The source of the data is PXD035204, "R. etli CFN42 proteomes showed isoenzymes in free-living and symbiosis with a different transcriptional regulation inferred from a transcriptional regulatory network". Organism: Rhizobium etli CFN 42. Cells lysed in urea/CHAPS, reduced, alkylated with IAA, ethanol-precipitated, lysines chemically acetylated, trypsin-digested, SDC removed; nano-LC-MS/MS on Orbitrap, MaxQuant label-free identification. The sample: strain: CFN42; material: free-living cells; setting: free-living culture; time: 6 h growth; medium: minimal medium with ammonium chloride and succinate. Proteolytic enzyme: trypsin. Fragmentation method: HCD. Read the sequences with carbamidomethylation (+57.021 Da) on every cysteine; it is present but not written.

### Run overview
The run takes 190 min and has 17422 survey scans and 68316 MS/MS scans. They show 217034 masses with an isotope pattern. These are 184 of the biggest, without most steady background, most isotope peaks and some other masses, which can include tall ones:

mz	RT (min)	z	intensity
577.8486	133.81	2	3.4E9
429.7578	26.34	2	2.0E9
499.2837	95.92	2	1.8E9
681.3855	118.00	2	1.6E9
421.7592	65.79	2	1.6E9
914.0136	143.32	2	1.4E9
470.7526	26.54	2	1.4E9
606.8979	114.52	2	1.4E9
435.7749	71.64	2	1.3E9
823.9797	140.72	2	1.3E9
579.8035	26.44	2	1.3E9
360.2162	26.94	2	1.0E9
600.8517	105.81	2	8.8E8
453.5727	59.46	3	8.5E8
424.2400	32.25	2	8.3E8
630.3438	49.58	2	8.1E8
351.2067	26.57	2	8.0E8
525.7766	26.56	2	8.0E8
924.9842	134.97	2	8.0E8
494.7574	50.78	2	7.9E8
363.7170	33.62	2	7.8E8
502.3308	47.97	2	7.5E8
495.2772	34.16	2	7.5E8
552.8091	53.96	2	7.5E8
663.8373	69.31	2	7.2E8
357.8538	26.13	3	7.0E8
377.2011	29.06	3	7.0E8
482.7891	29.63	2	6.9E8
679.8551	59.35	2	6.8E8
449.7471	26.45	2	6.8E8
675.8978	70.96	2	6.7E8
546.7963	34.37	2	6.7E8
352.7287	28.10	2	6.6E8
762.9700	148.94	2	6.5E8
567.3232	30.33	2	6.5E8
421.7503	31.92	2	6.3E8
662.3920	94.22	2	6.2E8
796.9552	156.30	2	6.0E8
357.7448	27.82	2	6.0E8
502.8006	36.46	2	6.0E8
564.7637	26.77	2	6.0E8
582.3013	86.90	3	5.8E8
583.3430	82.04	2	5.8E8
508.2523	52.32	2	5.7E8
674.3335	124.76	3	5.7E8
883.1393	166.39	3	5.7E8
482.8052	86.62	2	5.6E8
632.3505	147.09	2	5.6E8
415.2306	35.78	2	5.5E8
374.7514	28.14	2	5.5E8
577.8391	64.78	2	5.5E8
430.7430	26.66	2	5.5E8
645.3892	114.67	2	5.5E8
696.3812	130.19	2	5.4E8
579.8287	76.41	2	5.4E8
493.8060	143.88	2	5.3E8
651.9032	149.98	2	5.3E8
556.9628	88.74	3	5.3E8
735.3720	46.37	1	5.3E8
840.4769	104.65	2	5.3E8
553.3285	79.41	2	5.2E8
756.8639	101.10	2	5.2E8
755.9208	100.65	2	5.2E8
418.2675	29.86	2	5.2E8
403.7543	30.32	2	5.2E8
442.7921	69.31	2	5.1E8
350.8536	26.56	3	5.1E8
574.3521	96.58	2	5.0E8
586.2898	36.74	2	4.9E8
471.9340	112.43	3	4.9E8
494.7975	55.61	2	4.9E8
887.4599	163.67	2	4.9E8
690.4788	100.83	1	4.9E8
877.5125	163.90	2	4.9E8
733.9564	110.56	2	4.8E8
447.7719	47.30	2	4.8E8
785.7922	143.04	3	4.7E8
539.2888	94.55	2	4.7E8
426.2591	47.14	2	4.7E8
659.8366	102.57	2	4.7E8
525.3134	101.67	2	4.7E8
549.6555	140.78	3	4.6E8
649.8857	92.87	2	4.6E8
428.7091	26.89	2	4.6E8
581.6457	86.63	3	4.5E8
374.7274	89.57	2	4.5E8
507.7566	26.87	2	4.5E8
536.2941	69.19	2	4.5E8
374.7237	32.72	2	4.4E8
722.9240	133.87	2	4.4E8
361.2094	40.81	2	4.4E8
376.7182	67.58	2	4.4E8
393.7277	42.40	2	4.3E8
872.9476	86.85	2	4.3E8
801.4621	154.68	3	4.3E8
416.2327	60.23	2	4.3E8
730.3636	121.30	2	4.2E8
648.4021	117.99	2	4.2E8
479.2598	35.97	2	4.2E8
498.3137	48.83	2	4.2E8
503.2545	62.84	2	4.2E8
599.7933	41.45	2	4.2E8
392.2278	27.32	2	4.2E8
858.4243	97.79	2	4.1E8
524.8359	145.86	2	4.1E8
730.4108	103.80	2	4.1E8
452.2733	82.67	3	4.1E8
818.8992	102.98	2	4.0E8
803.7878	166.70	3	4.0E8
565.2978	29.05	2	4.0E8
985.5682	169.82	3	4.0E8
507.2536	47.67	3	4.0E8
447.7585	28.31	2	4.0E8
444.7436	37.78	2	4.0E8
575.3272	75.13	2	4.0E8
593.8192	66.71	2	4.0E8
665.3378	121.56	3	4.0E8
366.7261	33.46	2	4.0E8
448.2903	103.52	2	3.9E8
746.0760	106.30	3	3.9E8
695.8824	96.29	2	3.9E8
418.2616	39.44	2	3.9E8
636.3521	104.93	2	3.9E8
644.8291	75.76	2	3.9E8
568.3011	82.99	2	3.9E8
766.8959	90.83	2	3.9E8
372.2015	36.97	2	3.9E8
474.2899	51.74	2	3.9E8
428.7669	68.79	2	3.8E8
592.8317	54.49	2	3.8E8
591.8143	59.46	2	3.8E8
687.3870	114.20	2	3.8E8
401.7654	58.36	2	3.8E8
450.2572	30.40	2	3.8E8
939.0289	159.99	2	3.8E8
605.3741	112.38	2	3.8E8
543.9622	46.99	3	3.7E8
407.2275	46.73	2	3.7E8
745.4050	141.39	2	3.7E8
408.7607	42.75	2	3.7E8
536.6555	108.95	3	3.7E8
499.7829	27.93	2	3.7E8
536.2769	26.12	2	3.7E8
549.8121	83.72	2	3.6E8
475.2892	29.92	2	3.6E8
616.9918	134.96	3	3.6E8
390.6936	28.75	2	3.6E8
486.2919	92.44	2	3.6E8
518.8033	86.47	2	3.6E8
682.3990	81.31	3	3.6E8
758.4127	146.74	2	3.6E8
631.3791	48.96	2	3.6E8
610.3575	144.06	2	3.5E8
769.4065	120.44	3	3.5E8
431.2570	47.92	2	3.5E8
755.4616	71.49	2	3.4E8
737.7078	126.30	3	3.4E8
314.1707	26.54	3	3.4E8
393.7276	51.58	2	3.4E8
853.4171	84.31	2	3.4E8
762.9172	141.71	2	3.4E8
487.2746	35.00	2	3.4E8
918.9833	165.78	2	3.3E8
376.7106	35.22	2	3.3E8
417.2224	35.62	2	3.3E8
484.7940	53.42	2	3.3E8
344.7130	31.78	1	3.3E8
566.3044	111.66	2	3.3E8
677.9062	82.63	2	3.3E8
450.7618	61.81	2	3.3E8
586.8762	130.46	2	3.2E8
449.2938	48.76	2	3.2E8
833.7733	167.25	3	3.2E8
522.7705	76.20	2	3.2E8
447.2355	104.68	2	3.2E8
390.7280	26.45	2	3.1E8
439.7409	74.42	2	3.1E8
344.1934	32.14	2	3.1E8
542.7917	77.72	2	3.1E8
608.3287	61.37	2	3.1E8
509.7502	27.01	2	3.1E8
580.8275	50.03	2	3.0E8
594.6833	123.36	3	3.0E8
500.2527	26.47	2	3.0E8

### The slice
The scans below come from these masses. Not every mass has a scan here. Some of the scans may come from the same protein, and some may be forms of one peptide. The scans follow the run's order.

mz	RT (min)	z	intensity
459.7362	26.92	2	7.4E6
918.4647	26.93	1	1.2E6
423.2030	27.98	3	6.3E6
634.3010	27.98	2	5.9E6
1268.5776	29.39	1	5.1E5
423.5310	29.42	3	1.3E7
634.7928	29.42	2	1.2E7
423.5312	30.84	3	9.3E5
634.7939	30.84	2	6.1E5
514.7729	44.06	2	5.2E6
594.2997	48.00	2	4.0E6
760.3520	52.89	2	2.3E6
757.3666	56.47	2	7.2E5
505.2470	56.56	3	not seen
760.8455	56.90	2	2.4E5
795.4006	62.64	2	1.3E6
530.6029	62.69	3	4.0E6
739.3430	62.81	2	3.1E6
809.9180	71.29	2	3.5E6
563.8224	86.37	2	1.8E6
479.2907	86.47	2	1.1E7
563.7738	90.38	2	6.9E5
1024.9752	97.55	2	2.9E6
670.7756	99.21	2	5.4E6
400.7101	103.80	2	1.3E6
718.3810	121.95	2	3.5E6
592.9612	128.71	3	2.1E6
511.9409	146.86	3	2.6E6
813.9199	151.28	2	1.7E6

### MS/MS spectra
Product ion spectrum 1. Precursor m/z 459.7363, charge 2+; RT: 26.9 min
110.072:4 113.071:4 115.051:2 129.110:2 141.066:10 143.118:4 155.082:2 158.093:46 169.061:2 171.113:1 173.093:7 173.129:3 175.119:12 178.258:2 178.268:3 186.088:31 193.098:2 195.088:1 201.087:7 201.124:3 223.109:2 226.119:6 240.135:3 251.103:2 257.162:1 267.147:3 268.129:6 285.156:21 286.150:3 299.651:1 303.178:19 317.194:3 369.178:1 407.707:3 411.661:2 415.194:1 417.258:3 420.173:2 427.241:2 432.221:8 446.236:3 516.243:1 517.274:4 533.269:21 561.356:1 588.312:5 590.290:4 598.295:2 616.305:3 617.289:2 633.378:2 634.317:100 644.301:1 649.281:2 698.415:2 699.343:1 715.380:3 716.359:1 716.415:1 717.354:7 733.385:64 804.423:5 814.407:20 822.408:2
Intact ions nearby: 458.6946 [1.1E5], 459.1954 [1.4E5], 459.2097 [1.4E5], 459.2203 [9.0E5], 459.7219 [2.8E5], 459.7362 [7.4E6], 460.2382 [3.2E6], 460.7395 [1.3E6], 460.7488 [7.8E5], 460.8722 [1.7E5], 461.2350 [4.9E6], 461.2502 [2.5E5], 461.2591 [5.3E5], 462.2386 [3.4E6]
Peptide call: NAVTTEQR (almost certain, 99%)
Protein: RND family efflux transporter protein (NXC12_PE00414, A0AAN1ENF4)
Peak identities:
143.118  internal-AV-CO
158.093  a2+
169.061  b2-NH3+
171.113  internal-AV
173.129  internal-VT-CO
175.119  y1+
186.088  b2+
201.124  internal-VT
257.162  a3+
267.147  b3-H2O+
268.129  b3-NH3+
285.156  b3+
286.150  y2-NH3+
303.178  y2+
369.178  b4-NH3+
415.194  y3-NH3+
432.221  y3+
516.243  y4-NH3+
533.269  y4+
617.289  y5-NH3+
634.317  y5+
715.380  y6-H2O+
716.359  y6-NH3+
733.385  y6+
804.423  y7+

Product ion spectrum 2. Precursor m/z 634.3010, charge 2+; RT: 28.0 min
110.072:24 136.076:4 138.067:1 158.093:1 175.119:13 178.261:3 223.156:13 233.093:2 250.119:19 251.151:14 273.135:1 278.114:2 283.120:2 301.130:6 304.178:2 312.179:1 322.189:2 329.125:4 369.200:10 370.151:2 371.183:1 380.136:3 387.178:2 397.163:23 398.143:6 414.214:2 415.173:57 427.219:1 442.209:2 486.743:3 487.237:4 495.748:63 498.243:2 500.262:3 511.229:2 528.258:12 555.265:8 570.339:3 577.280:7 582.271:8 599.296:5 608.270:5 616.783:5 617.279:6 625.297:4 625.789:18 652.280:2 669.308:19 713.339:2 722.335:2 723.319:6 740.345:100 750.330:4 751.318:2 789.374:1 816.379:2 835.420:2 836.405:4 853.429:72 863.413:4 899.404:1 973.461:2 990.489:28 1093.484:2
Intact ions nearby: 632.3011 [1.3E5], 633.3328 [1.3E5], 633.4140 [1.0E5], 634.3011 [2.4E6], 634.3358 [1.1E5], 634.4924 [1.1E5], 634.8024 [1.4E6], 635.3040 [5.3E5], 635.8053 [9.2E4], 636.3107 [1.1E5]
Peptide call: NYHIANGEGHR (almost certain, 99%)
Protein: Glycine dehydrogenase (decarboxylating) (gcvP, Q2K813)
Peak identities:
110.072  Imm-H
136.076  Imm-Y
158.093  y1-NH3+
175.119  y1+
223.156  internal-HI-CO
250.119  a2+
251.151  internal-HI
273.135  internal-YH-CO
278.114  b2+
301.130  internal-YH
312.179  y2+
322.189  internal-HIA
369.200  y3+
387.178  a3+
397.163  b3-H2O+
398.143  b3-NH3+
414.214  internal-YHI
415.173  b3+
427.219  y8++
486.743  y9-H2O++
487.237  y9-NH3++
495.748  y9++
498.243  y4+
500.262  a4+
511.229  b4-NH3+
528.258  b4+
555.265  y5+
577.280  y10++
582.271  b5-NH3+
599.296  b5+
625.297  precursor-H2O++
625.789  precursor-NH3++
652.280  y6-NH3+
669.308  y6+
713.339  b6+
722.335  y7-H2O+
723.319  y7-NH3+
740.345  y7+
835.420  y8-H2O+
836.405  y8-NH3+
853.429  y8+
899.404  b8+
973.461  y9-NH3+
990.489  y9+
1093.484  b10+

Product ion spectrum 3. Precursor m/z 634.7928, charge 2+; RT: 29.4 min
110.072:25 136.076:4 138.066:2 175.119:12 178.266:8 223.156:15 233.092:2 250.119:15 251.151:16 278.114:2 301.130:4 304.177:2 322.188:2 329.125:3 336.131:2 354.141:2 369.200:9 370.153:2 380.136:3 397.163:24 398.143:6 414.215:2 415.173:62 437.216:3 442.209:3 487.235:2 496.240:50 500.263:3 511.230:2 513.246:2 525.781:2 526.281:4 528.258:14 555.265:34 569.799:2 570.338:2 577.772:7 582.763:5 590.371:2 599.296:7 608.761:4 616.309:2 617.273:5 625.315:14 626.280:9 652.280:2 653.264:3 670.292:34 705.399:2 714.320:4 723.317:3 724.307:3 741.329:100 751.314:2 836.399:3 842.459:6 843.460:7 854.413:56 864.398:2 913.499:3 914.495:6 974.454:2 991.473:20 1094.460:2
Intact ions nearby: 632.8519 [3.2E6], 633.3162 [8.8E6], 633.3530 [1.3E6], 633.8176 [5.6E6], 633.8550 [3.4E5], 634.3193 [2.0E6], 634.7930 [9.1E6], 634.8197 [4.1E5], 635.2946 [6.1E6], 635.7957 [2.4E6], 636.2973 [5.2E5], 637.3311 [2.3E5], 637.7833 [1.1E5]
Against scan 2, this peptide measures about 0.98 Da heavier. Shared peaks include scan 2's b2+, b3+, b4+, b5+, y1+, y3+ and y5+. Shifted by that mass: scan 2's b6+ to 714.320, b10+ to 1094.460, y6+ to 670.292, y7+ to 741.329, y8+ to 854.413.
Peptide call: NYHIAN[Deamidated]GEGHR (almost certain, 99%)
Protein: Glycine dehydrogenase (decarboxylating) (gcvP, Q2K813)
Peak identities:
110.072  Imm-H
136.076  Imm-Y
175.119  y1+
223.156  internal-HI-CO
250.119  a2+
251.151  internal-HI
278.114  b2+
301.130  internal-YH
322.188  internal-HIA
369.200  y3+
397.163  b3-H2O+
398.143  b3-NH3+
414.215  internal-YHI
415.173  b3+
437.216  internal-HIAN[Deamidated]
487.235  y9-H2O++
496.240  y9++
500.263  a4+
511.230  b4-NH3+
528.258  b4+
555.265  y5+
577.772  y10++
599.296  b5+
626.280  precursor-NH3++
652.280  y6-H2O+
653.264  y6-NH3+
670.292  y6+
714.320  b6+
723.317  y7-H2O+
724.307  y7-NH3+
741.329  y7+
836.399  y8-H2O+
854.413  y8+
974.454  y9-NH3+
991.473  y9+
1094.460  b10+

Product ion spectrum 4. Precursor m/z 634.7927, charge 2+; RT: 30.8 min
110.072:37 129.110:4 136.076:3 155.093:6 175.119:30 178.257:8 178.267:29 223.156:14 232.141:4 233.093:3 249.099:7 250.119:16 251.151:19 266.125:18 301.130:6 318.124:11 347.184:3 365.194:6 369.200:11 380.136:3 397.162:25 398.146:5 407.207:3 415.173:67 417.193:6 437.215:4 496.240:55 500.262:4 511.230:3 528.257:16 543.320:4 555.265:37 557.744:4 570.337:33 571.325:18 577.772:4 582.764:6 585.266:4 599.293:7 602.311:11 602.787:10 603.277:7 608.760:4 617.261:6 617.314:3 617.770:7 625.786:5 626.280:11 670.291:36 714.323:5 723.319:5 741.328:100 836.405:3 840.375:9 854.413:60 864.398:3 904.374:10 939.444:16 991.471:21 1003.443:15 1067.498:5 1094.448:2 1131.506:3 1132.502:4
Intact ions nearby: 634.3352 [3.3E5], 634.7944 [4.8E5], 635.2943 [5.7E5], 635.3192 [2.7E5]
Same precursor as scan 3. Shared peaks include scan 3's y3+, y5+, y6+, y7+, y8+, y9+, y9++ and y10++.
Peptide call: NYHIAN[Deamidated]GEGHR (almost certain, 99%)
Protein: Glycine dehydrogenase (decarboxylating) (gcvP, Q2K813)
Peak identities:
110.072  Imm-H
136.076  Imm-Y
175.119  y1+
223.156  internal-HI-CO
250.119  a2+
251.151  internal-HI
301.130  internal-YH
369.200  y3+
397.162  b3-H2O+
398.146  b3-NH3+
415.173  b3+
437.215  internal-HIAN[Deamidated]
496.240  y9++
500.262  a4+
511.230  b4-NH3+
528.257  b4+
555.265  y5+
577.772  y10++
599.293  b5+
625.786  precursor-H2O++
626.280  precursor-NH3++
670.291  y6+
714.323  b6+
723.319  y7-H2O+
741.328  y7+
836.405  y8-H2O+
854.413  y8+
991.471  y9+

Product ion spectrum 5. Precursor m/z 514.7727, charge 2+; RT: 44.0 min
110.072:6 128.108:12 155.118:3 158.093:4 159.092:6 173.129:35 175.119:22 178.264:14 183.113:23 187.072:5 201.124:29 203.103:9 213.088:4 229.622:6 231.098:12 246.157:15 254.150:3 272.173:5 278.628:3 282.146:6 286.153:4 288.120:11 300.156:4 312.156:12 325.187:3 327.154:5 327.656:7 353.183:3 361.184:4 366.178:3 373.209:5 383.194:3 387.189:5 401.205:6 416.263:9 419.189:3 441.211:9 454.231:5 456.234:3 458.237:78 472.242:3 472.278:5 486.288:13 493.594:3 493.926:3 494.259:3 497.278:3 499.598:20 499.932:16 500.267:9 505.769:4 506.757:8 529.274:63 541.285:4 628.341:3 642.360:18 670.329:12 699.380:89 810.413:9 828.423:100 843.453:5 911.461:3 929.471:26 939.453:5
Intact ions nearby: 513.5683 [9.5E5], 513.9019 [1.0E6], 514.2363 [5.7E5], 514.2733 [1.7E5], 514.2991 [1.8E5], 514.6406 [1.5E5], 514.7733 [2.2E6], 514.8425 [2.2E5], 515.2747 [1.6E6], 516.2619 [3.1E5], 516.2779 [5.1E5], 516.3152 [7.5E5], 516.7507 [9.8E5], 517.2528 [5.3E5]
Peptide call: VTEGLAPGER (almost certain, 99%)
Protein: RND family efflux transporter protein (NXC12_PE00414, A0AAN1ENF4)
Peak identities:
158.093  y1-NH3+
173.129  a2+
175.119  y1+
183.113  b2-H2O+
187.072  internal-EG
201.124  b2+
203.103  internal-TE-CO
213.088  internal-TE-H2O
231.098  internal-TE
282.146  internal-EGL-H2O
286.153  y2-H2O+
288.120  internal-TEG
300.156  internal-EGL
312.156  b3-H2O+
361.184  y3+
387.189  b4+
401.205  internal-TEGL
441.211  y4-NH3+
456.234  y9-H2O++
458.237  y4+
505.769  precursor-H2O++
529.274  y5+
642.360  y6+
699.380  y7+
810.413  y8-H2O+
828.423  y8+
911.461  y9-H2O+
929.471  y9+

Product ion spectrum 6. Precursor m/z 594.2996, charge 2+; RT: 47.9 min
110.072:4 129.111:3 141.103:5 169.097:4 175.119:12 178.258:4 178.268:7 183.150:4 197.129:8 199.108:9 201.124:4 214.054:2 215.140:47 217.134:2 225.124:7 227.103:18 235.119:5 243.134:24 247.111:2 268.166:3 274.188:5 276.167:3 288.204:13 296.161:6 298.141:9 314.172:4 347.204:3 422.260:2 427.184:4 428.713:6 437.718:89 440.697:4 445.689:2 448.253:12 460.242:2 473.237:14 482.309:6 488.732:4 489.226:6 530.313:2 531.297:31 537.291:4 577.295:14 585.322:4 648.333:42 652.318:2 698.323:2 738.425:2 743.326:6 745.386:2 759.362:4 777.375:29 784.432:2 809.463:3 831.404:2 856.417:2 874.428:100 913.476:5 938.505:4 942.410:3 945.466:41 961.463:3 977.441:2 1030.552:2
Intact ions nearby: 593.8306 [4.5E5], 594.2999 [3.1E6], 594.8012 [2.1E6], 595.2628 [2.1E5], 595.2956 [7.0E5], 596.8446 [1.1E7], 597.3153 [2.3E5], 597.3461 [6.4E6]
Peptide call: EIAPEAETATR (almost certain, 99%)
Protein: RND family efflux transporter protein (NXC12_PE00414, A0AAN1ENF4)
Peak identities:
141.103  internal-AP-CO
169.097  internal-AP
175.119  y1+
199.108  internal-PE-CO
215.140  a2+
225.124  b2-H2O+
227.103  internal-PE
243.134  b2+
276.167  y2+
296.161  b3-H2O+
298.141  internal-APE
314.172  b3+
347.204  y3+
427.184  internal-PEAE
428.713  y8-H2O++
437.718  y8++
448.253  y4+
473.237  y9++
577.295  y5+
648.333  y6+
759.362  y7-H2O+
777.375  y7+
856.417  y8-H2O+
874.428  y8+
945.466  y9+

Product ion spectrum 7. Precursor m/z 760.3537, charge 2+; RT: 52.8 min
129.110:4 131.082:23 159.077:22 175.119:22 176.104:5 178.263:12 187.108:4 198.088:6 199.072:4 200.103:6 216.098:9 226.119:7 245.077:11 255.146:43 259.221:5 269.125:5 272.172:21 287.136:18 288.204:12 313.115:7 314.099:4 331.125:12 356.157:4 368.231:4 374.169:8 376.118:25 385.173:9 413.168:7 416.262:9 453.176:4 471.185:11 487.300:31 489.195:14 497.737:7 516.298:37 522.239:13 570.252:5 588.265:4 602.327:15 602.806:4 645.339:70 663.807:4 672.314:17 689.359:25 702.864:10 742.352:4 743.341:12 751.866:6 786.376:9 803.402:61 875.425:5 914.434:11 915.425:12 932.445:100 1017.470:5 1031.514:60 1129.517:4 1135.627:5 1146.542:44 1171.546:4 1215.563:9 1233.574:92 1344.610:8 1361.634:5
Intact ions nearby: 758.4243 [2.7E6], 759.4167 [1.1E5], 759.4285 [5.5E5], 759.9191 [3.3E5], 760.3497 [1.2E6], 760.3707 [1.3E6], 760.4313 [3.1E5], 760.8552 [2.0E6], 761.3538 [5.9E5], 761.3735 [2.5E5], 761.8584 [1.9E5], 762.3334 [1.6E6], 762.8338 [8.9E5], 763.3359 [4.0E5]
Peptide call: SAQSDVENSDAQLR (almost certain, 99%)
Protein: RND family efflux transporter protein (NXC12_PE00414, A0AAN1ENF4)
Peak identities:
131.082  a2+
159.077  b2+
175.119  y1+
198.088  internal-QS-H2O
200.103  internal-AQ
216.098  internal-QS
269.125  b3-H2O+
287.136  b3+
288.204  y2+
313.115  internal-QSD-H2O
331.125  internal-QSD
356.157  b4-H2O+
374.169  b4+
416.262  y3+
471.185  b5-H2O+
487.300  y4+
489.195  b5+
570.252  b6-H2O+
588.265  b6+
602.327  y5+
672.314  y12-H2O++
689.359  y6+
786.376  y7-NH3+
803.402  y7+
914.434  y8-H2O+
915.425  y8-NH3+
932.445  y8+
1031.514  y9+
1129.517  y10-NH3+
1146.542  y10+
1215.563  y11-H2O+
1233.574  y11+
1344.610  y12-NH3+
1361.634  y12+

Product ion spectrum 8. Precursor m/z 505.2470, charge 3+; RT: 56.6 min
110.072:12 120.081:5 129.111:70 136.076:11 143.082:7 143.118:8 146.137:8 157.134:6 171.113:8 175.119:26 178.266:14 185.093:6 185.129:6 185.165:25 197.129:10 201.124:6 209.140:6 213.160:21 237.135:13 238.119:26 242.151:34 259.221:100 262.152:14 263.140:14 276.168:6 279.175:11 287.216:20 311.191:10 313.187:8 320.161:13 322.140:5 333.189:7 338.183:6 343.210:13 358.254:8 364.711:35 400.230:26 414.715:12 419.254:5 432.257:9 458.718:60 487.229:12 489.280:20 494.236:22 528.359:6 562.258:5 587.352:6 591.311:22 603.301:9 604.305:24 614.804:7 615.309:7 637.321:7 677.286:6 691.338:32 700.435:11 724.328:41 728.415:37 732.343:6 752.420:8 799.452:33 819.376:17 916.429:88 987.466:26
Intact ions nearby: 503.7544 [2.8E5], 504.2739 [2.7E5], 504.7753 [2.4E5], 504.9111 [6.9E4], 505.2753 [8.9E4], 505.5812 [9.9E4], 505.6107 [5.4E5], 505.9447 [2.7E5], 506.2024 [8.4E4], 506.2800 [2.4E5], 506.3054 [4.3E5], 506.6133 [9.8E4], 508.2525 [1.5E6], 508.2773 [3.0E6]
Peptide call: HVSIDGDVSDGGTVR (almost certain, 99%)
Protein: RND family efflux transporter protein (NXC12_PE00414, A0AAN1ENF4)
Peak identities:
110.072  Imm-H
175.119  y1+
209.140  a2+
237.135  b2+
432.257  y4+
489.280  y5+
604.305  y6+
691.338  y7+
724.328  b7+

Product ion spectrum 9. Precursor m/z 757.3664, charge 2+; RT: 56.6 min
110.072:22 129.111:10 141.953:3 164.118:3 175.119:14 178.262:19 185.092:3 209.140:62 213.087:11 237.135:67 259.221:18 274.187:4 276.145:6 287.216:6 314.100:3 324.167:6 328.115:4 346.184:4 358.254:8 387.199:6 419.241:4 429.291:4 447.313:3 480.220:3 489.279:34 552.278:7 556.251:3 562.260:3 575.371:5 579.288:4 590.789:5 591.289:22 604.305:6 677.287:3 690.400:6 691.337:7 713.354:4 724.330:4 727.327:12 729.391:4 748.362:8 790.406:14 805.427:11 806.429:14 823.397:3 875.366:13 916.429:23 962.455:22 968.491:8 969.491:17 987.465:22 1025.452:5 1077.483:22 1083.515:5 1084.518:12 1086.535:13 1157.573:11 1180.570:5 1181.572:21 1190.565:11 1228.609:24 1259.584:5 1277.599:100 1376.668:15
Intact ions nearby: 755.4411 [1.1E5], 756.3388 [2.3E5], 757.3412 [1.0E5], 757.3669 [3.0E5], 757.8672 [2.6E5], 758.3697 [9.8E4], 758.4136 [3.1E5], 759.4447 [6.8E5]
Same neutral mass as scan 8, at another charge and at about the same time. The peaks in common include that scan's b2+, b7+, y1+, y5+, y6+ and y7+.
Peptide call: HVSIDGDVSDGGTVR (almost certain, 99%)
Protein: RND family efflux transporter protein (NXC12_PE00414, A0AAN1ENF4)
Peak identities:
110.072  Imm-H
175.119  y1+
209.140  a2+
237.135  b2+
274.187  y2+
324.167  b3+
419.241  b4-H2O+
489.279  y5+
552.278  b5+
591.289  b6-H2O+
604.305  y6+
691.337  y7+
724.330  b7+
748.362  precursor-H2O++
790.406  y8+
823.397  b8+
962.455  y10+
1025.452  b10+
1077.483  y11+
1190.565  y12+
1259.584  y13-H2O+
1277.599  y13+
1376.668  y14+

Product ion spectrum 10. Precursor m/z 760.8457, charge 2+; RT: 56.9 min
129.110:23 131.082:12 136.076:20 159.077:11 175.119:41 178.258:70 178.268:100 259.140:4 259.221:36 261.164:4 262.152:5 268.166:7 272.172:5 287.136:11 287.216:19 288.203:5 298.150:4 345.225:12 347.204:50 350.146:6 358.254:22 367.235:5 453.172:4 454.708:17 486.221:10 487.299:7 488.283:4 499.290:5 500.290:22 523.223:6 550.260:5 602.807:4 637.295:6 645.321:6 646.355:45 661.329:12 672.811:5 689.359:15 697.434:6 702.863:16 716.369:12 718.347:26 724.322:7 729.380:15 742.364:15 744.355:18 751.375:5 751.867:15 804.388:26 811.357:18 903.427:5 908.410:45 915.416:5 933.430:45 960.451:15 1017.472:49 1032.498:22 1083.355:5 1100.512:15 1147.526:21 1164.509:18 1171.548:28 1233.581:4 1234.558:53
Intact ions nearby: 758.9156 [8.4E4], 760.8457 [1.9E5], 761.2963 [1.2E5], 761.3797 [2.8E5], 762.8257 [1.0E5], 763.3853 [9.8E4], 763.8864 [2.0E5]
Relative to scan 7, the neutral mass is about 0.98 Da heavier. Shared peaks include that scan's b2+, b3+, y1+, y2+, y4+ and y6+. Shifted by that mass: that scan's y7+ to 804.388, y8+ to 933.430, y9+ to 1032.498, y10+ to 1147.526, y11+ to 1234.558.
Peptide call: SAQSDVEN[Deamidated]SDAQLR (almost certain, 99%)
Protein: RND family efflux transporter protein (NXC12_PE00414, A0AAN1ENF4)
Peak identities:
131.082  a2+
159.077  b2+
175.119  y1+
259.140  a3+
287.136  b3+
288.203  y2+
487.299  y4+
672.811  y12-H2O++
689.359  y6+
804.388  y7+
915.416  y8-H2O+
933.430  y8+
1032.498  y9+
1147.526  y10+
1234.558  y11+

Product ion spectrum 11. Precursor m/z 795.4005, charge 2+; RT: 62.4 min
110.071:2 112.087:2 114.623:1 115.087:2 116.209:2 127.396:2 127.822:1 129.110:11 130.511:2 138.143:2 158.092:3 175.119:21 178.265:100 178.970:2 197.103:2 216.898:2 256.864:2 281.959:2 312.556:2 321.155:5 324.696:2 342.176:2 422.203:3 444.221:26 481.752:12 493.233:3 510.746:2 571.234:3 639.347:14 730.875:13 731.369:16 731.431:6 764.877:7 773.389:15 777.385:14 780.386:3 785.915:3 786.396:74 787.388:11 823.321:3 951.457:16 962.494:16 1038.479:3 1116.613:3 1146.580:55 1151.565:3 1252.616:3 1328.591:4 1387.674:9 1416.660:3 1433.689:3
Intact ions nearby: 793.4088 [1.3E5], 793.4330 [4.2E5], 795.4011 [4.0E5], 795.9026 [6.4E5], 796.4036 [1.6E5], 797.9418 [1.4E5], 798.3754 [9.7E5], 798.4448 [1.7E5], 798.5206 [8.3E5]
Peptide call: ETGRPSPPESLTYR (almost certain, 99%)
Protein: Probable glutamine synthetase protein (RHE_CH01315, Q2KAL6)
Peak identities:
112.087  Imm-R-NH3
158.092  y1-NH3+
175.119  y1+
321.155  y2-NH3+
422.203  y3-NH3+
444.221  b4+
481.752  y8++
510.746  b10-H2O++
639.347  y5+
730.875  y13++
786.396  precursor-H2O++
951.457  b9+
962.494  y8+
1038.479  b10+
1146.580  y10+
1151.565  b11+
1252.616  b12+

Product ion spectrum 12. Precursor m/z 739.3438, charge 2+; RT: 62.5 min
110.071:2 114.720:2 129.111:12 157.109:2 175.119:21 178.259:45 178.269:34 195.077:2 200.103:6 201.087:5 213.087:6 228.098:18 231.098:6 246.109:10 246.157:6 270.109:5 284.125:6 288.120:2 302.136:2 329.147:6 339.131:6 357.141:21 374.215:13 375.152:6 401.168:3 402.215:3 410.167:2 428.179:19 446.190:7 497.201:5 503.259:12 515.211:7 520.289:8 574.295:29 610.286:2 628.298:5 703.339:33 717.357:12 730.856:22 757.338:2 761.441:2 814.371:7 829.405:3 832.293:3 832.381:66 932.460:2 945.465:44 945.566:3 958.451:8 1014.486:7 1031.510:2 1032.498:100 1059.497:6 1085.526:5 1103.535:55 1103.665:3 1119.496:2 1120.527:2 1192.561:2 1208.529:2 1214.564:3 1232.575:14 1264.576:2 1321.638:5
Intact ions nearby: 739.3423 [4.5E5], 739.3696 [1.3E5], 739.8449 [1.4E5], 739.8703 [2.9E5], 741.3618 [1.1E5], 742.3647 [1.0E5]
Peptide call: SGTEASLEEAEQAR (almost certain, 99%)
Protein: RND family efflux transporter protein (NXC12_PE00414, A0AAN1ENF4)
Peak identities:
157.109  y1-H2O+
175.119  y1+
200.103  internal-QA
201.087  internal-EA
213.087  internal-TE-H2O
228.098  b3-H2O+
231.098  internal-TE
246.109  b3+
246.157  y2+
270.109  internal-GTE-H2O
284.125  internal-TEA-H2O
288.120  internal-GTE
302.136  internal-TEA
329.147  internal-AEQ
357.141  b4-H2O+
374.215  y3+
375.152  b4+
428.179  b5-H2O+
446.190  b5+
503.259  y4+
515.211  b6-H2O+
574.295  y5+
628.298  b7-H2O+
703.339  y6+
757.338  b8-H2O+
814.371  y7-H2O+
832.381  y7+
945.465  y8+
1014.486  y9-H2O+
1032.498  y9+
1085.526  y10-H2O+
1103.535  y10+
1214.564  y11-H2O+
1232.575  y11+

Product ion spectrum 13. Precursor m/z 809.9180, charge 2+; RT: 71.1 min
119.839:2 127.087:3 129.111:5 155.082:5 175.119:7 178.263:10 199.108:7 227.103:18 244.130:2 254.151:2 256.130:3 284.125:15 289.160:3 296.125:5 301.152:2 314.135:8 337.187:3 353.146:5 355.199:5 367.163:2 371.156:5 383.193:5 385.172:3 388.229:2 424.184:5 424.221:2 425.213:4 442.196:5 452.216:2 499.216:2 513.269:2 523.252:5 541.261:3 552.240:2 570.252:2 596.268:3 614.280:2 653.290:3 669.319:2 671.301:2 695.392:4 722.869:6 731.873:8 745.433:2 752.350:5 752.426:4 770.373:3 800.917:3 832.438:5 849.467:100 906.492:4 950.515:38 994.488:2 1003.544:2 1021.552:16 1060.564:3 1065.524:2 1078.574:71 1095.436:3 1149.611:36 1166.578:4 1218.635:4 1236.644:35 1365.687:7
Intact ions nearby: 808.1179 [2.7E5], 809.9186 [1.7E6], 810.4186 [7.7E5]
Peptide call: no confident match

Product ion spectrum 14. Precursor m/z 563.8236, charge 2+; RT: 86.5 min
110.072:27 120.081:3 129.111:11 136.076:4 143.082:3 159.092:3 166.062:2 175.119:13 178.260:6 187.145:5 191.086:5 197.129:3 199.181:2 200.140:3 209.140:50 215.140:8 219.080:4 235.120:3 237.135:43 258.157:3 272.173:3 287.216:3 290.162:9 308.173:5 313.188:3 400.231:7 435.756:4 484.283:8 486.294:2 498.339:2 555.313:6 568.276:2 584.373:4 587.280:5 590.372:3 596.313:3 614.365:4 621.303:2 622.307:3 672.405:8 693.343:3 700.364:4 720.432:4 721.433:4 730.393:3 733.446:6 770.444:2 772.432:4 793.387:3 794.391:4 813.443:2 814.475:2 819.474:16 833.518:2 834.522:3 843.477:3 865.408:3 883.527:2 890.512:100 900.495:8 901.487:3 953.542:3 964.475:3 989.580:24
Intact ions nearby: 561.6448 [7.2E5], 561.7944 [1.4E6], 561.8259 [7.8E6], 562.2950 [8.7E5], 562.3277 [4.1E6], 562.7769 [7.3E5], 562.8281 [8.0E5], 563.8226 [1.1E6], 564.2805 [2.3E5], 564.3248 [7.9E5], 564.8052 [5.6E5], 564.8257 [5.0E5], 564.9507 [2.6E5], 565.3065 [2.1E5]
Peptide call: HVAFSSPLLR (almost certain, 99%)
Protein: Succinate-semialdehyde dehydrogenase protein (gabDch, Q2KE18)
Peak identities:
110.072  Imm-H
120.081  Imm-F
175.119  y1+
209.140  a2+
237.135  b2+
290.162  b3-H2O+
308.173  b3+
486.294  y9-H2O++
498.339  y4+
555.313  precursor-NH3++
672.405  y6+
819.474  y7+
890.512  y8+
989.580  y9+

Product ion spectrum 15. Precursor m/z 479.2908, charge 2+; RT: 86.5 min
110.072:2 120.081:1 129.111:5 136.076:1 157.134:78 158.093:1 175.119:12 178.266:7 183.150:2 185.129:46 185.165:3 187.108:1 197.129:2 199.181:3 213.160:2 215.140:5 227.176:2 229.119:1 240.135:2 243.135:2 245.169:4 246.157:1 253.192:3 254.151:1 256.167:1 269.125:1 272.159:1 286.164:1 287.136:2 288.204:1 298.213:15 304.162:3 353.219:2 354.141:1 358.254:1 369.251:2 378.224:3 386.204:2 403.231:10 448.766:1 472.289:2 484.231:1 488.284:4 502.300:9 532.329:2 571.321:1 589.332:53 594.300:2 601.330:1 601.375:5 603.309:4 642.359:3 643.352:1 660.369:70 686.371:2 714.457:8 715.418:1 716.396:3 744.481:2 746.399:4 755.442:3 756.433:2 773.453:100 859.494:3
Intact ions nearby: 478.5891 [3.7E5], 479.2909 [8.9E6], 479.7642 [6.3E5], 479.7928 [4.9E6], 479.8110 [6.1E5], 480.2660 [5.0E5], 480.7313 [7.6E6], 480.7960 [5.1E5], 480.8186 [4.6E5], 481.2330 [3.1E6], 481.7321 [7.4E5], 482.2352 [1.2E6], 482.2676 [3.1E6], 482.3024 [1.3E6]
Peptide call: AILASVVER (almost certain, 99%)
Protein: Probable glutamine synthetase protein (RHE_CH01315, Q2KAL6)
Peak identities:
157.134  a2+
158.093  y1-NH3+
175.119  y1+
185.129  b2+
187.108  internal-SV
199.181  internal-IL-CO
227.176  internal-IL
229.119  internal-VE
254.151  internal-LAS-H2O
272.159  internal-LAS
286.164  y5-H2O++
287.136  y2-NH3+
298.213  b3+
304.162  y2+
369.251  b4+
378.224  y7-H2O++
386.204  y3-NH3+
403.231  y3+
502.300  y4+
571.321  y5-H2O+
589.332  y5+
642.359  y6-H2O+
660.369  y6+
755.442  y7-H2O+
756.433  y7-NH3+
773.453  y7+

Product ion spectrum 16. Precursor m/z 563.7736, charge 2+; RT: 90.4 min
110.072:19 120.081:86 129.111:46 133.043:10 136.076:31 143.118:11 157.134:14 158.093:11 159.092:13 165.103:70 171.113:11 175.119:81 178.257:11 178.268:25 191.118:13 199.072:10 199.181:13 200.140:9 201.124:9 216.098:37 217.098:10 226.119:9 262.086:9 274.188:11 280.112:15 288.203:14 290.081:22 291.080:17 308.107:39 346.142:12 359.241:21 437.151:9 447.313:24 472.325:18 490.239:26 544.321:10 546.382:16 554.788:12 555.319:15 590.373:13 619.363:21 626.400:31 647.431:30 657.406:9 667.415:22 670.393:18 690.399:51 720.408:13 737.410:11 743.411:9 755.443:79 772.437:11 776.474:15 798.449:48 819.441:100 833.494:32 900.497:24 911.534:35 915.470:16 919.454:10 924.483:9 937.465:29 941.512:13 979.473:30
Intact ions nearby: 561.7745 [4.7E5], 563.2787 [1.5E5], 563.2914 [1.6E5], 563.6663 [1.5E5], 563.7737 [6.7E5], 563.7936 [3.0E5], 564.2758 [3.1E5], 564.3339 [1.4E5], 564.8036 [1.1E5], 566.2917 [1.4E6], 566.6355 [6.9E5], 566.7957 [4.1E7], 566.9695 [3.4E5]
Peptide call: FCEAM[Oxidation]LAIR (almost certain, 99%)
Protein: Glycine dehydrogenase (decarboxylating) (gcvP, Q2K813)
Peak identities:
120.081  Imm-F
133.043  Imm-C(cam)
158.093  y1-NH3+
175.119  y1+
280.112  a2+
288.203  y2+
308.107  b2+
359.241  y3+
437.151  b3+
472.325  y4+
490.239  y8++
619.363  y5+
626.400  y6-CH4SO+
690.399  y6+
755.443  y7-CH4SO+
819.441  y7+
915.470  y8-CH4SO+
979.473  y8+

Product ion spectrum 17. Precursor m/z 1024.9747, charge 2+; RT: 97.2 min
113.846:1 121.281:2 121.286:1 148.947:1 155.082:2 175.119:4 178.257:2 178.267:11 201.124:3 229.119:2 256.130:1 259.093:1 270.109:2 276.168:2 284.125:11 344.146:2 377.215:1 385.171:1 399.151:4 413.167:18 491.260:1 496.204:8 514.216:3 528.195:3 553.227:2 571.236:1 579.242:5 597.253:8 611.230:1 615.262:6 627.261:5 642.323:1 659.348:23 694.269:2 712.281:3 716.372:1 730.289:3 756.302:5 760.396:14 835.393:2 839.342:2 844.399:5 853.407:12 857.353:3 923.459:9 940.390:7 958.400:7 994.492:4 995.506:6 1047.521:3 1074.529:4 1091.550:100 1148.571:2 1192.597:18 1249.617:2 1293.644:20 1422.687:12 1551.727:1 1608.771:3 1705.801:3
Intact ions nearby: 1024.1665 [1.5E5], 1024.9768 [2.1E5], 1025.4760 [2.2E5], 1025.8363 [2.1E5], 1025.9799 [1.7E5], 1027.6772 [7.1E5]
Peptide call: DLDPGEETTPAYTPANTTR (almost certain, 99%)
Protein: Probable glutamine synthetase protein (RHE_CH01315, Q2KAL6)
Peak identities:
155.082  internal-PG
175.119  y1+
201.124  a2+
229.119  b2+
259.093  internal-EE
270.109  internal-DPG
276.168  y2+
284.125  internal-PGE
344.146  b3+
377.215  y3+
399.151  internal-DPGE
413.167  internal-PGEE
491.260  y4+
514.216  internal-PGEET
615.262  internal-PGEETT
627.261  b6+
642.323  y6-NH3+
659.348  y6+
756.302  b7+
760.396  y7+
839.342  b8-H2O+
844.399  y16-H2O++
853.407  y16++
857.353  b8+
923.459  y8+
940.390  b9-H2O+
958.400  b9+
994.492  y9+
1074.529  y10-NH3+
1091.550  y10+
1192.597  y11+
1293.644  y12+
1422.687  y13+
1551.727  y14+
1705.801  y16+

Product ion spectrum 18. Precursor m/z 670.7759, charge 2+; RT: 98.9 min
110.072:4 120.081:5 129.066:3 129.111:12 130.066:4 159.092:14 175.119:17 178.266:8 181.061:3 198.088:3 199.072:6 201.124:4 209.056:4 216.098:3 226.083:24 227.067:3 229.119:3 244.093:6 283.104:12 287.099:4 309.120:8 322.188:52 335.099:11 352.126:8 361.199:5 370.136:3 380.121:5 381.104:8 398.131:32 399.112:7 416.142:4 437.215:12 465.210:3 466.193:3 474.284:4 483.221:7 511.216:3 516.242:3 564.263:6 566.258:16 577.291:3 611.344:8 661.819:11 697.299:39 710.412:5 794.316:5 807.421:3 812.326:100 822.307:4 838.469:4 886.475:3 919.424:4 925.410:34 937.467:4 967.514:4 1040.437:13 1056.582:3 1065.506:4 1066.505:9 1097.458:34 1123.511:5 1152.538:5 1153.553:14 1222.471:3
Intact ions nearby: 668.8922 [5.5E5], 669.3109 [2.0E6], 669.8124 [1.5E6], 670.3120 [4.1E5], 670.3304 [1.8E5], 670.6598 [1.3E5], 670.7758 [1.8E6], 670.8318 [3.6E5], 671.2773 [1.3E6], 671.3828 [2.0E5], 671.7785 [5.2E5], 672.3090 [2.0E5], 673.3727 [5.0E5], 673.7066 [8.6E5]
Peptide call: ENGDIDMEDFR (almost certain, 99%)
Protein: Glycine dehydrogenase (decarboxylating) (gcvP, Q2K813)
Peak identities:
120.081  Imm-F
175.119  y1+
201.124  internal-DI-CO
216.098  a2+
226.083  b2-H2O+
227.067  b2-NH3+
229.119  internal-DI
244.093  b2+
283.104  b3-H2O+
287.099  internal-NGD
322.188  y2+
398.131  b4-H2O+
399.112  b4-NH3+
416.142  b4+
437.215  y3+
511.216  b5-H2O+
566.258  y4+
697.299  y5+
794.316  y6-H2O+
812.326  y6+
925.410  y7+
1040.437  y8+
1097.458  y9+

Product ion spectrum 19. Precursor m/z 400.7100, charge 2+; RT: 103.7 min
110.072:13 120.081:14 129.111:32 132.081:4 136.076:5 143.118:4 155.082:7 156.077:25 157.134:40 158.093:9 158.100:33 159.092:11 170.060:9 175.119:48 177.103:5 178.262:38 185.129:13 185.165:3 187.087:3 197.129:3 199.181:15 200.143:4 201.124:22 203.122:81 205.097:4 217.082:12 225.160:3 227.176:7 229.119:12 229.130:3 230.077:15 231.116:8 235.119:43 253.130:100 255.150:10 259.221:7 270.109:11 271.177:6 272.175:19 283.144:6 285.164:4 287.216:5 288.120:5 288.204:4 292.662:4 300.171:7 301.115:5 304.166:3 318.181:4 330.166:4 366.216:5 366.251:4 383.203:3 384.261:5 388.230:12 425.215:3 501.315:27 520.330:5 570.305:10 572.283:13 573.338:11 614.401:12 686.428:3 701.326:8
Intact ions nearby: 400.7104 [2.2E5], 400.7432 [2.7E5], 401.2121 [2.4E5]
Peptide call: MVGFLPH (highly likely, 90%)
Protein: Oxidoreductase protein, short-chain dehydrogenases/reductases (SDR) family (RHE_PE00291, Q2K0T0)
Peak identities:
110.072  Imm-H
120.081  Imm-F
156.077  y1+
203.122  a2+
231.116  b2+
235.119  y2-H2O+
253.130  y2+
304.166  internal-VGF
318.181  internal-GFL
366.216  y3+
570.305  y5+

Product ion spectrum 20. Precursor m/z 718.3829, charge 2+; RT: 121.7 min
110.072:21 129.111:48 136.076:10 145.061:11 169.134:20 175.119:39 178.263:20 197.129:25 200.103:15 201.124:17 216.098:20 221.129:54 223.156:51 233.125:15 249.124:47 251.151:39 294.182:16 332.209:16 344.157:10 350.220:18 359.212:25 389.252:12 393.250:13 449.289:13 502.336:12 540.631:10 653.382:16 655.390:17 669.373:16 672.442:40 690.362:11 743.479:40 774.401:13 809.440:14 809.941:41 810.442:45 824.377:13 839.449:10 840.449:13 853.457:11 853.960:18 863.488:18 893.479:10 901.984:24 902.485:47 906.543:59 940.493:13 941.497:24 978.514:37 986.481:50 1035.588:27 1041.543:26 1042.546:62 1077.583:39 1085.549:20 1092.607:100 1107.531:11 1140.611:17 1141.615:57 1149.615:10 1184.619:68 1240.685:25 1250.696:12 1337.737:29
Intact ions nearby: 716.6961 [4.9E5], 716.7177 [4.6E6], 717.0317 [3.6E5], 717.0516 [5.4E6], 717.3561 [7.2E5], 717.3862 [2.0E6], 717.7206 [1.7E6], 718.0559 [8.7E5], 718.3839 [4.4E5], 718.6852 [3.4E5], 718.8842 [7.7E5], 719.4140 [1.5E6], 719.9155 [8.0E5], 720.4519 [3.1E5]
Peptide call: SGAQGEYAGLLTIR (almost certain, 99%)
Protein: Glycine dehydrogenase (decarboxylating) (gcvP, Q2K813)
Peak identities:
136.076  Imm-Y
145.061  b2+
175.119  y1+
216.098  b3+
344.157  b4+
389.252  y3+
502.336  y4+
672.442  y6+
743.479  y7+
906.543  y8+
1035.588  y9+
1092.607  y10+

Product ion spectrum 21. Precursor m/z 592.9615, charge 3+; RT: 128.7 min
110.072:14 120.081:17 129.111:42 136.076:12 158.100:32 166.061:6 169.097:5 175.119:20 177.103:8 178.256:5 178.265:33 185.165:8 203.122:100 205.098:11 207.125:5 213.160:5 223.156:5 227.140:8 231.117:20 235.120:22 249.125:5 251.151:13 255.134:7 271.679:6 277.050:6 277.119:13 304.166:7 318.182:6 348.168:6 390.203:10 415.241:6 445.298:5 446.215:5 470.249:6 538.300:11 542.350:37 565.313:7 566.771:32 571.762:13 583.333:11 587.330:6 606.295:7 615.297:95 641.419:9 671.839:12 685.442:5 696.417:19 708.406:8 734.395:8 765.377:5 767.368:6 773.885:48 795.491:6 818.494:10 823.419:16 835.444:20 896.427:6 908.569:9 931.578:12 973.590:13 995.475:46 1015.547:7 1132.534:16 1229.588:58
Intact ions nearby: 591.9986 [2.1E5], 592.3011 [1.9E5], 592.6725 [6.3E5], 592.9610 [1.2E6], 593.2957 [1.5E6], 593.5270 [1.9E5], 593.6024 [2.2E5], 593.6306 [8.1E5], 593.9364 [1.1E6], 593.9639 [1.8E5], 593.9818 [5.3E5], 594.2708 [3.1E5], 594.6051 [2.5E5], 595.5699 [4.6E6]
Against scan 19, the neutral mass is about 976.46 Da heavier. The peaks in common include that scan's b2+. Moved by the same mass: scan 19's y1+ to 1132.534 (y9+ here), y2+ to 1229.588 (y10+ here).
Peptide call: MVGFLPHCTFNLNAR (almost certain, 99%)
Protein: Oxidoreductase protein, short-chain dehydrogenases/reductases (SDR) family (RHE_PE00291, Q2K0T0)
Peak identities:
110.072  Imm-H
120.081  Imm-F
175.119  y1+
177.103  internal-GF-CO
203.122  a2+
205.098  internal-GF
207.125  internal-PH-CO
231.117  b2+
235.120  internal-PH
249.125  internal-TF
304.166  internal-VGF
318.182  internal-GFL
566.771  y9++
587.330  y5+
606.295  y10-H2O++
615.297  y10++
671.839  y11++
734.395  y6+
765.377  y13-NH3++
773.885  y13++
823.419  y14++
835.444  y7+
995.475  y8+
1132.534  y9+
1229.588  y10+

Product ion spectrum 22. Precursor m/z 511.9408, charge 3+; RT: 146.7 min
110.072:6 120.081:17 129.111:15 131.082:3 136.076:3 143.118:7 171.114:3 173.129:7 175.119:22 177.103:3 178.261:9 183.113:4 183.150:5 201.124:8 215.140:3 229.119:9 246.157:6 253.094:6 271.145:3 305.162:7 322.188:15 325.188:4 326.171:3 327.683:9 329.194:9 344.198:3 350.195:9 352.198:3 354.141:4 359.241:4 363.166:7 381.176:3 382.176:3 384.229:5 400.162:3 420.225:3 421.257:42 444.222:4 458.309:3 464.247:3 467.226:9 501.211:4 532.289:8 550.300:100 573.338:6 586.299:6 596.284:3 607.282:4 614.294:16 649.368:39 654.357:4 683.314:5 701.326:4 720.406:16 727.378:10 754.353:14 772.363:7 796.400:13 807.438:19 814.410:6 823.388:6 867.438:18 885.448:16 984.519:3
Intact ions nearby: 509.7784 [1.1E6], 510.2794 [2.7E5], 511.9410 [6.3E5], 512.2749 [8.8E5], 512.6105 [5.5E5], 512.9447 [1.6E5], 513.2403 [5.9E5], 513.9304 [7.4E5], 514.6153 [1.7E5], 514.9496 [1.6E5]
Peptide call: LTHDFLSAVEVFR (almost certain, 99%)
Protein: Probable glutamine synthetase protein (RHE_CH01315, Q2KAL6)
Peak identities:
110.072  Imm-H
120.081  Imm-F
143.118  internal-AV-CO
171.114  internal-AV
173.129  internal-LS-CO
175.119  y1+
183.113  internal-LS-H2O
201.124  internal-LS
215.140  b2+
229.119  internal-VE
253.094  internal-HD
305.162  y2-NH3+
322.188  y2+
325.188  y5++
352.198  b3+
354.141  internal-THD
400.162  internal-HDF
421.257  y3+
467.226  b4+
501.211  internal-THDF
532.289  y4-H2O+
550.300  y4+
586.299  a5+
596.284  b5-H2O+
614.294  b5+
649.368  y5+
720.406  y6+
727.378  b6+
796.400  b7-H2O+
807.438  y7+
814.410  b7+
867.438  b8-H2O+
885.448  b8+
984.519  b9+

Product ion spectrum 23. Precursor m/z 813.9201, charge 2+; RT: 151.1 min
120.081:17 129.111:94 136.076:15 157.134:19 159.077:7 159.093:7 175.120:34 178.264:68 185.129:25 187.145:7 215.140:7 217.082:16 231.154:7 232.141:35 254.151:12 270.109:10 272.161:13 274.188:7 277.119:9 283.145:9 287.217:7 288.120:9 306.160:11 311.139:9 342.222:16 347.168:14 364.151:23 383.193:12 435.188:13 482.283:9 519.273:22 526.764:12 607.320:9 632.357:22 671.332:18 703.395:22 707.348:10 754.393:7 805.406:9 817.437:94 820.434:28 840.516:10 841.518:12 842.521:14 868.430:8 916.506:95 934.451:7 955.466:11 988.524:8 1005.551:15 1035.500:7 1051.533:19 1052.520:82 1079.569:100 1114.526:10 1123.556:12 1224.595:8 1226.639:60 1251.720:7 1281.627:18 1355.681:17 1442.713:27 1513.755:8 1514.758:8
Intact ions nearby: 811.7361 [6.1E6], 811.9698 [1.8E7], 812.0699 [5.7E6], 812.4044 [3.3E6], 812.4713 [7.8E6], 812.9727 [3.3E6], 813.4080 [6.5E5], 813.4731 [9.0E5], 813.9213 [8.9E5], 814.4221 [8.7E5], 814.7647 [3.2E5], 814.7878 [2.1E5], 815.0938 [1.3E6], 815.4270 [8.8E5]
Peptide call: IASEFYVNAINVMR (almost certain, 99%)
Protein: Oxidoreductase protein, short-chain dehydrogenases/reductases (SDR) family (RHE_PE00291, Q2K0T0)
Peak identities:
120.081  Imm-F
136.076  Imm-Y
157.134  a2+
159.077  internal-AS
175.120  y1+
185.129  b2+
217.082  internal-SE
254.151  b3-H2O+
270.109  internal-ASE-H2O
272.161  b3+
277.119  internal-EF
283.145  internal-FY-CO
288.120  internal-ASE
306.160  y2+
311.139  internal-FY
364.151  internal-SEF
383.193  b4-H2O+
435.188  internal-ASEF
519.273  y4+
632.357  y5+
703.395  y6+
805.406  precursor-NH3++
817.437  y7+
916.506  y8+
1079.569  y9+
1226.639  y10+
1355.681  y11+
1442.713  y12+
1513.755  y13+
1514.758  y13+ iso1

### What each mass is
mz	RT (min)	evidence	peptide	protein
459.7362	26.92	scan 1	NAVTTEQR	RND family efflux transporter protein (A0AAN1ENF4)
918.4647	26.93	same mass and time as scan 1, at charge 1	NAVTTEQR	RND family efflux transporter protein (A0AAN1ENF4)
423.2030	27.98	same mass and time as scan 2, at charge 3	NYHIANGEGHR	gcvP
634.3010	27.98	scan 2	NYHIANGEGHR	gcvP
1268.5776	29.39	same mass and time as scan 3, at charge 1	NYHIAN[Deamidated]GEGHR	gcvP
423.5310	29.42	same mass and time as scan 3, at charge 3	NYHIAN[Deamidated]GEGHR	gcvP
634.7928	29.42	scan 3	NYHIAN[Deamidated]GEGHR	gcvP
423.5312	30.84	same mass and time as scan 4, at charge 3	NYHIAN[Deamidated]GEGHR	gcvP
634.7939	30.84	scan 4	NYHIAN[Deamidated]GEGHR	gcvP
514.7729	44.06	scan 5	VTEGLAPGER	RND family efflux transporter protein (A0AAN1ENF4)
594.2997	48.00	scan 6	EIAPEAETATR	RND family efflux transporter protein (A0AAN1ENF4)
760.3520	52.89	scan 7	SAQSDVENSDAQLR	RND family efflux transporter protein (A0AAN1ENF4)
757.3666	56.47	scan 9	HVSIDGDVSDGGTVR	RND family efflux transporter protein (A0AAN1ENF4)
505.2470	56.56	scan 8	HVSIDGDVSDGGTVR	RND family efflux transporter protein (A0AAN1ENF4)
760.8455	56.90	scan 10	SAQSDVEN[Deamidated]SDAQLR	RND family efflux transporter protein (A0AAN1ENF4)
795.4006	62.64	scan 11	ETGRPSPPESLTYR	Probable glutamine synthetase protein (Q2KAL6)
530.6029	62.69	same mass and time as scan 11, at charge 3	ETGRPSPPESLTYR	Probable glutamine synthetase protein (Q2KAL6)
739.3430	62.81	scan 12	SGTEASLEEAEQAR	RND family efflux transporter protein (A0AAN1ENF4)
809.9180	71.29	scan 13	unknown	-
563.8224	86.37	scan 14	HVAFSSPLLR	gabDch
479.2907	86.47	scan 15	AILASVVER	Probable glutamine synthetase protein (Q2KAL6)
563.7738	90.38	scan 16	FCEAM[Oxidation]LAIR	gcvP
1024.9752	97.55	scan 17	DLDPGEETTPAYTPANTTR	Probable glutamine synthetase protein (Q2KAL6)
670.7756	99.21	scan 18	ENGDIDMEDFR	gcvP
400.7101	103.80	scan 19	MVGFLPH	Oxidoreductase protein, short-chain dehydrogenases/reductases (SDR) family (Q2K0T0)
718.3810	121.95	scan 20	SGAQGEYAGLLTIR	gcvP
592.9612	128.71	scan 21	MVGFLPHCTFNLNAR	Oxidoreductase protein, short-chain dehydrogenases/reductases (SDR) family (Q2K0T0)
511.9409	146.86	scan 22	LTHDFLSAVEVFR	Probable glutamine synthetase protein (Q2KAL6)
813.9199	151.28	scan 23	IASEFYVNAINVMR	Oxidoreductase protein, short-chain dehydrogenases/reductases (SDR) family (Q2K0T0)

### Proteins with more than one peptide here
- Scans 1, 5, 6, 7, 8, 9, 10 and 12: 6 peptides of RND family efflux transporter protein (NXC12_PE00414, A0AAN1ENF4). These scans cover residues 100-121, 130-143, 241-251 and 314-338 of its 361 residues.
- Scans 2, 3, 4, 16, 18 and 20: 4 peptides of Glycine dehydrogenase (decarboxylating) (gcvP, Q2K813). These scans cover residues 567-591, 622-632 and 862-870 of its 954 residues.
- Scans 11, 15, 17 and 22: 4 peptides of Probable glutamine synthetase protein (RHE_CH01315, Q2KAL6). These scans cover residues 111-119, 144-157 and 369-400 of its 444 residues.
- Scans 19, 21 and 23: 3 peptides of Oxidoreductase protein, short-chain dehydrogenases/reductases (SDR) family (RHE_PE00291, Q2K0T0). These scans cover residues 106-120 and 383-396 of its 698 residues.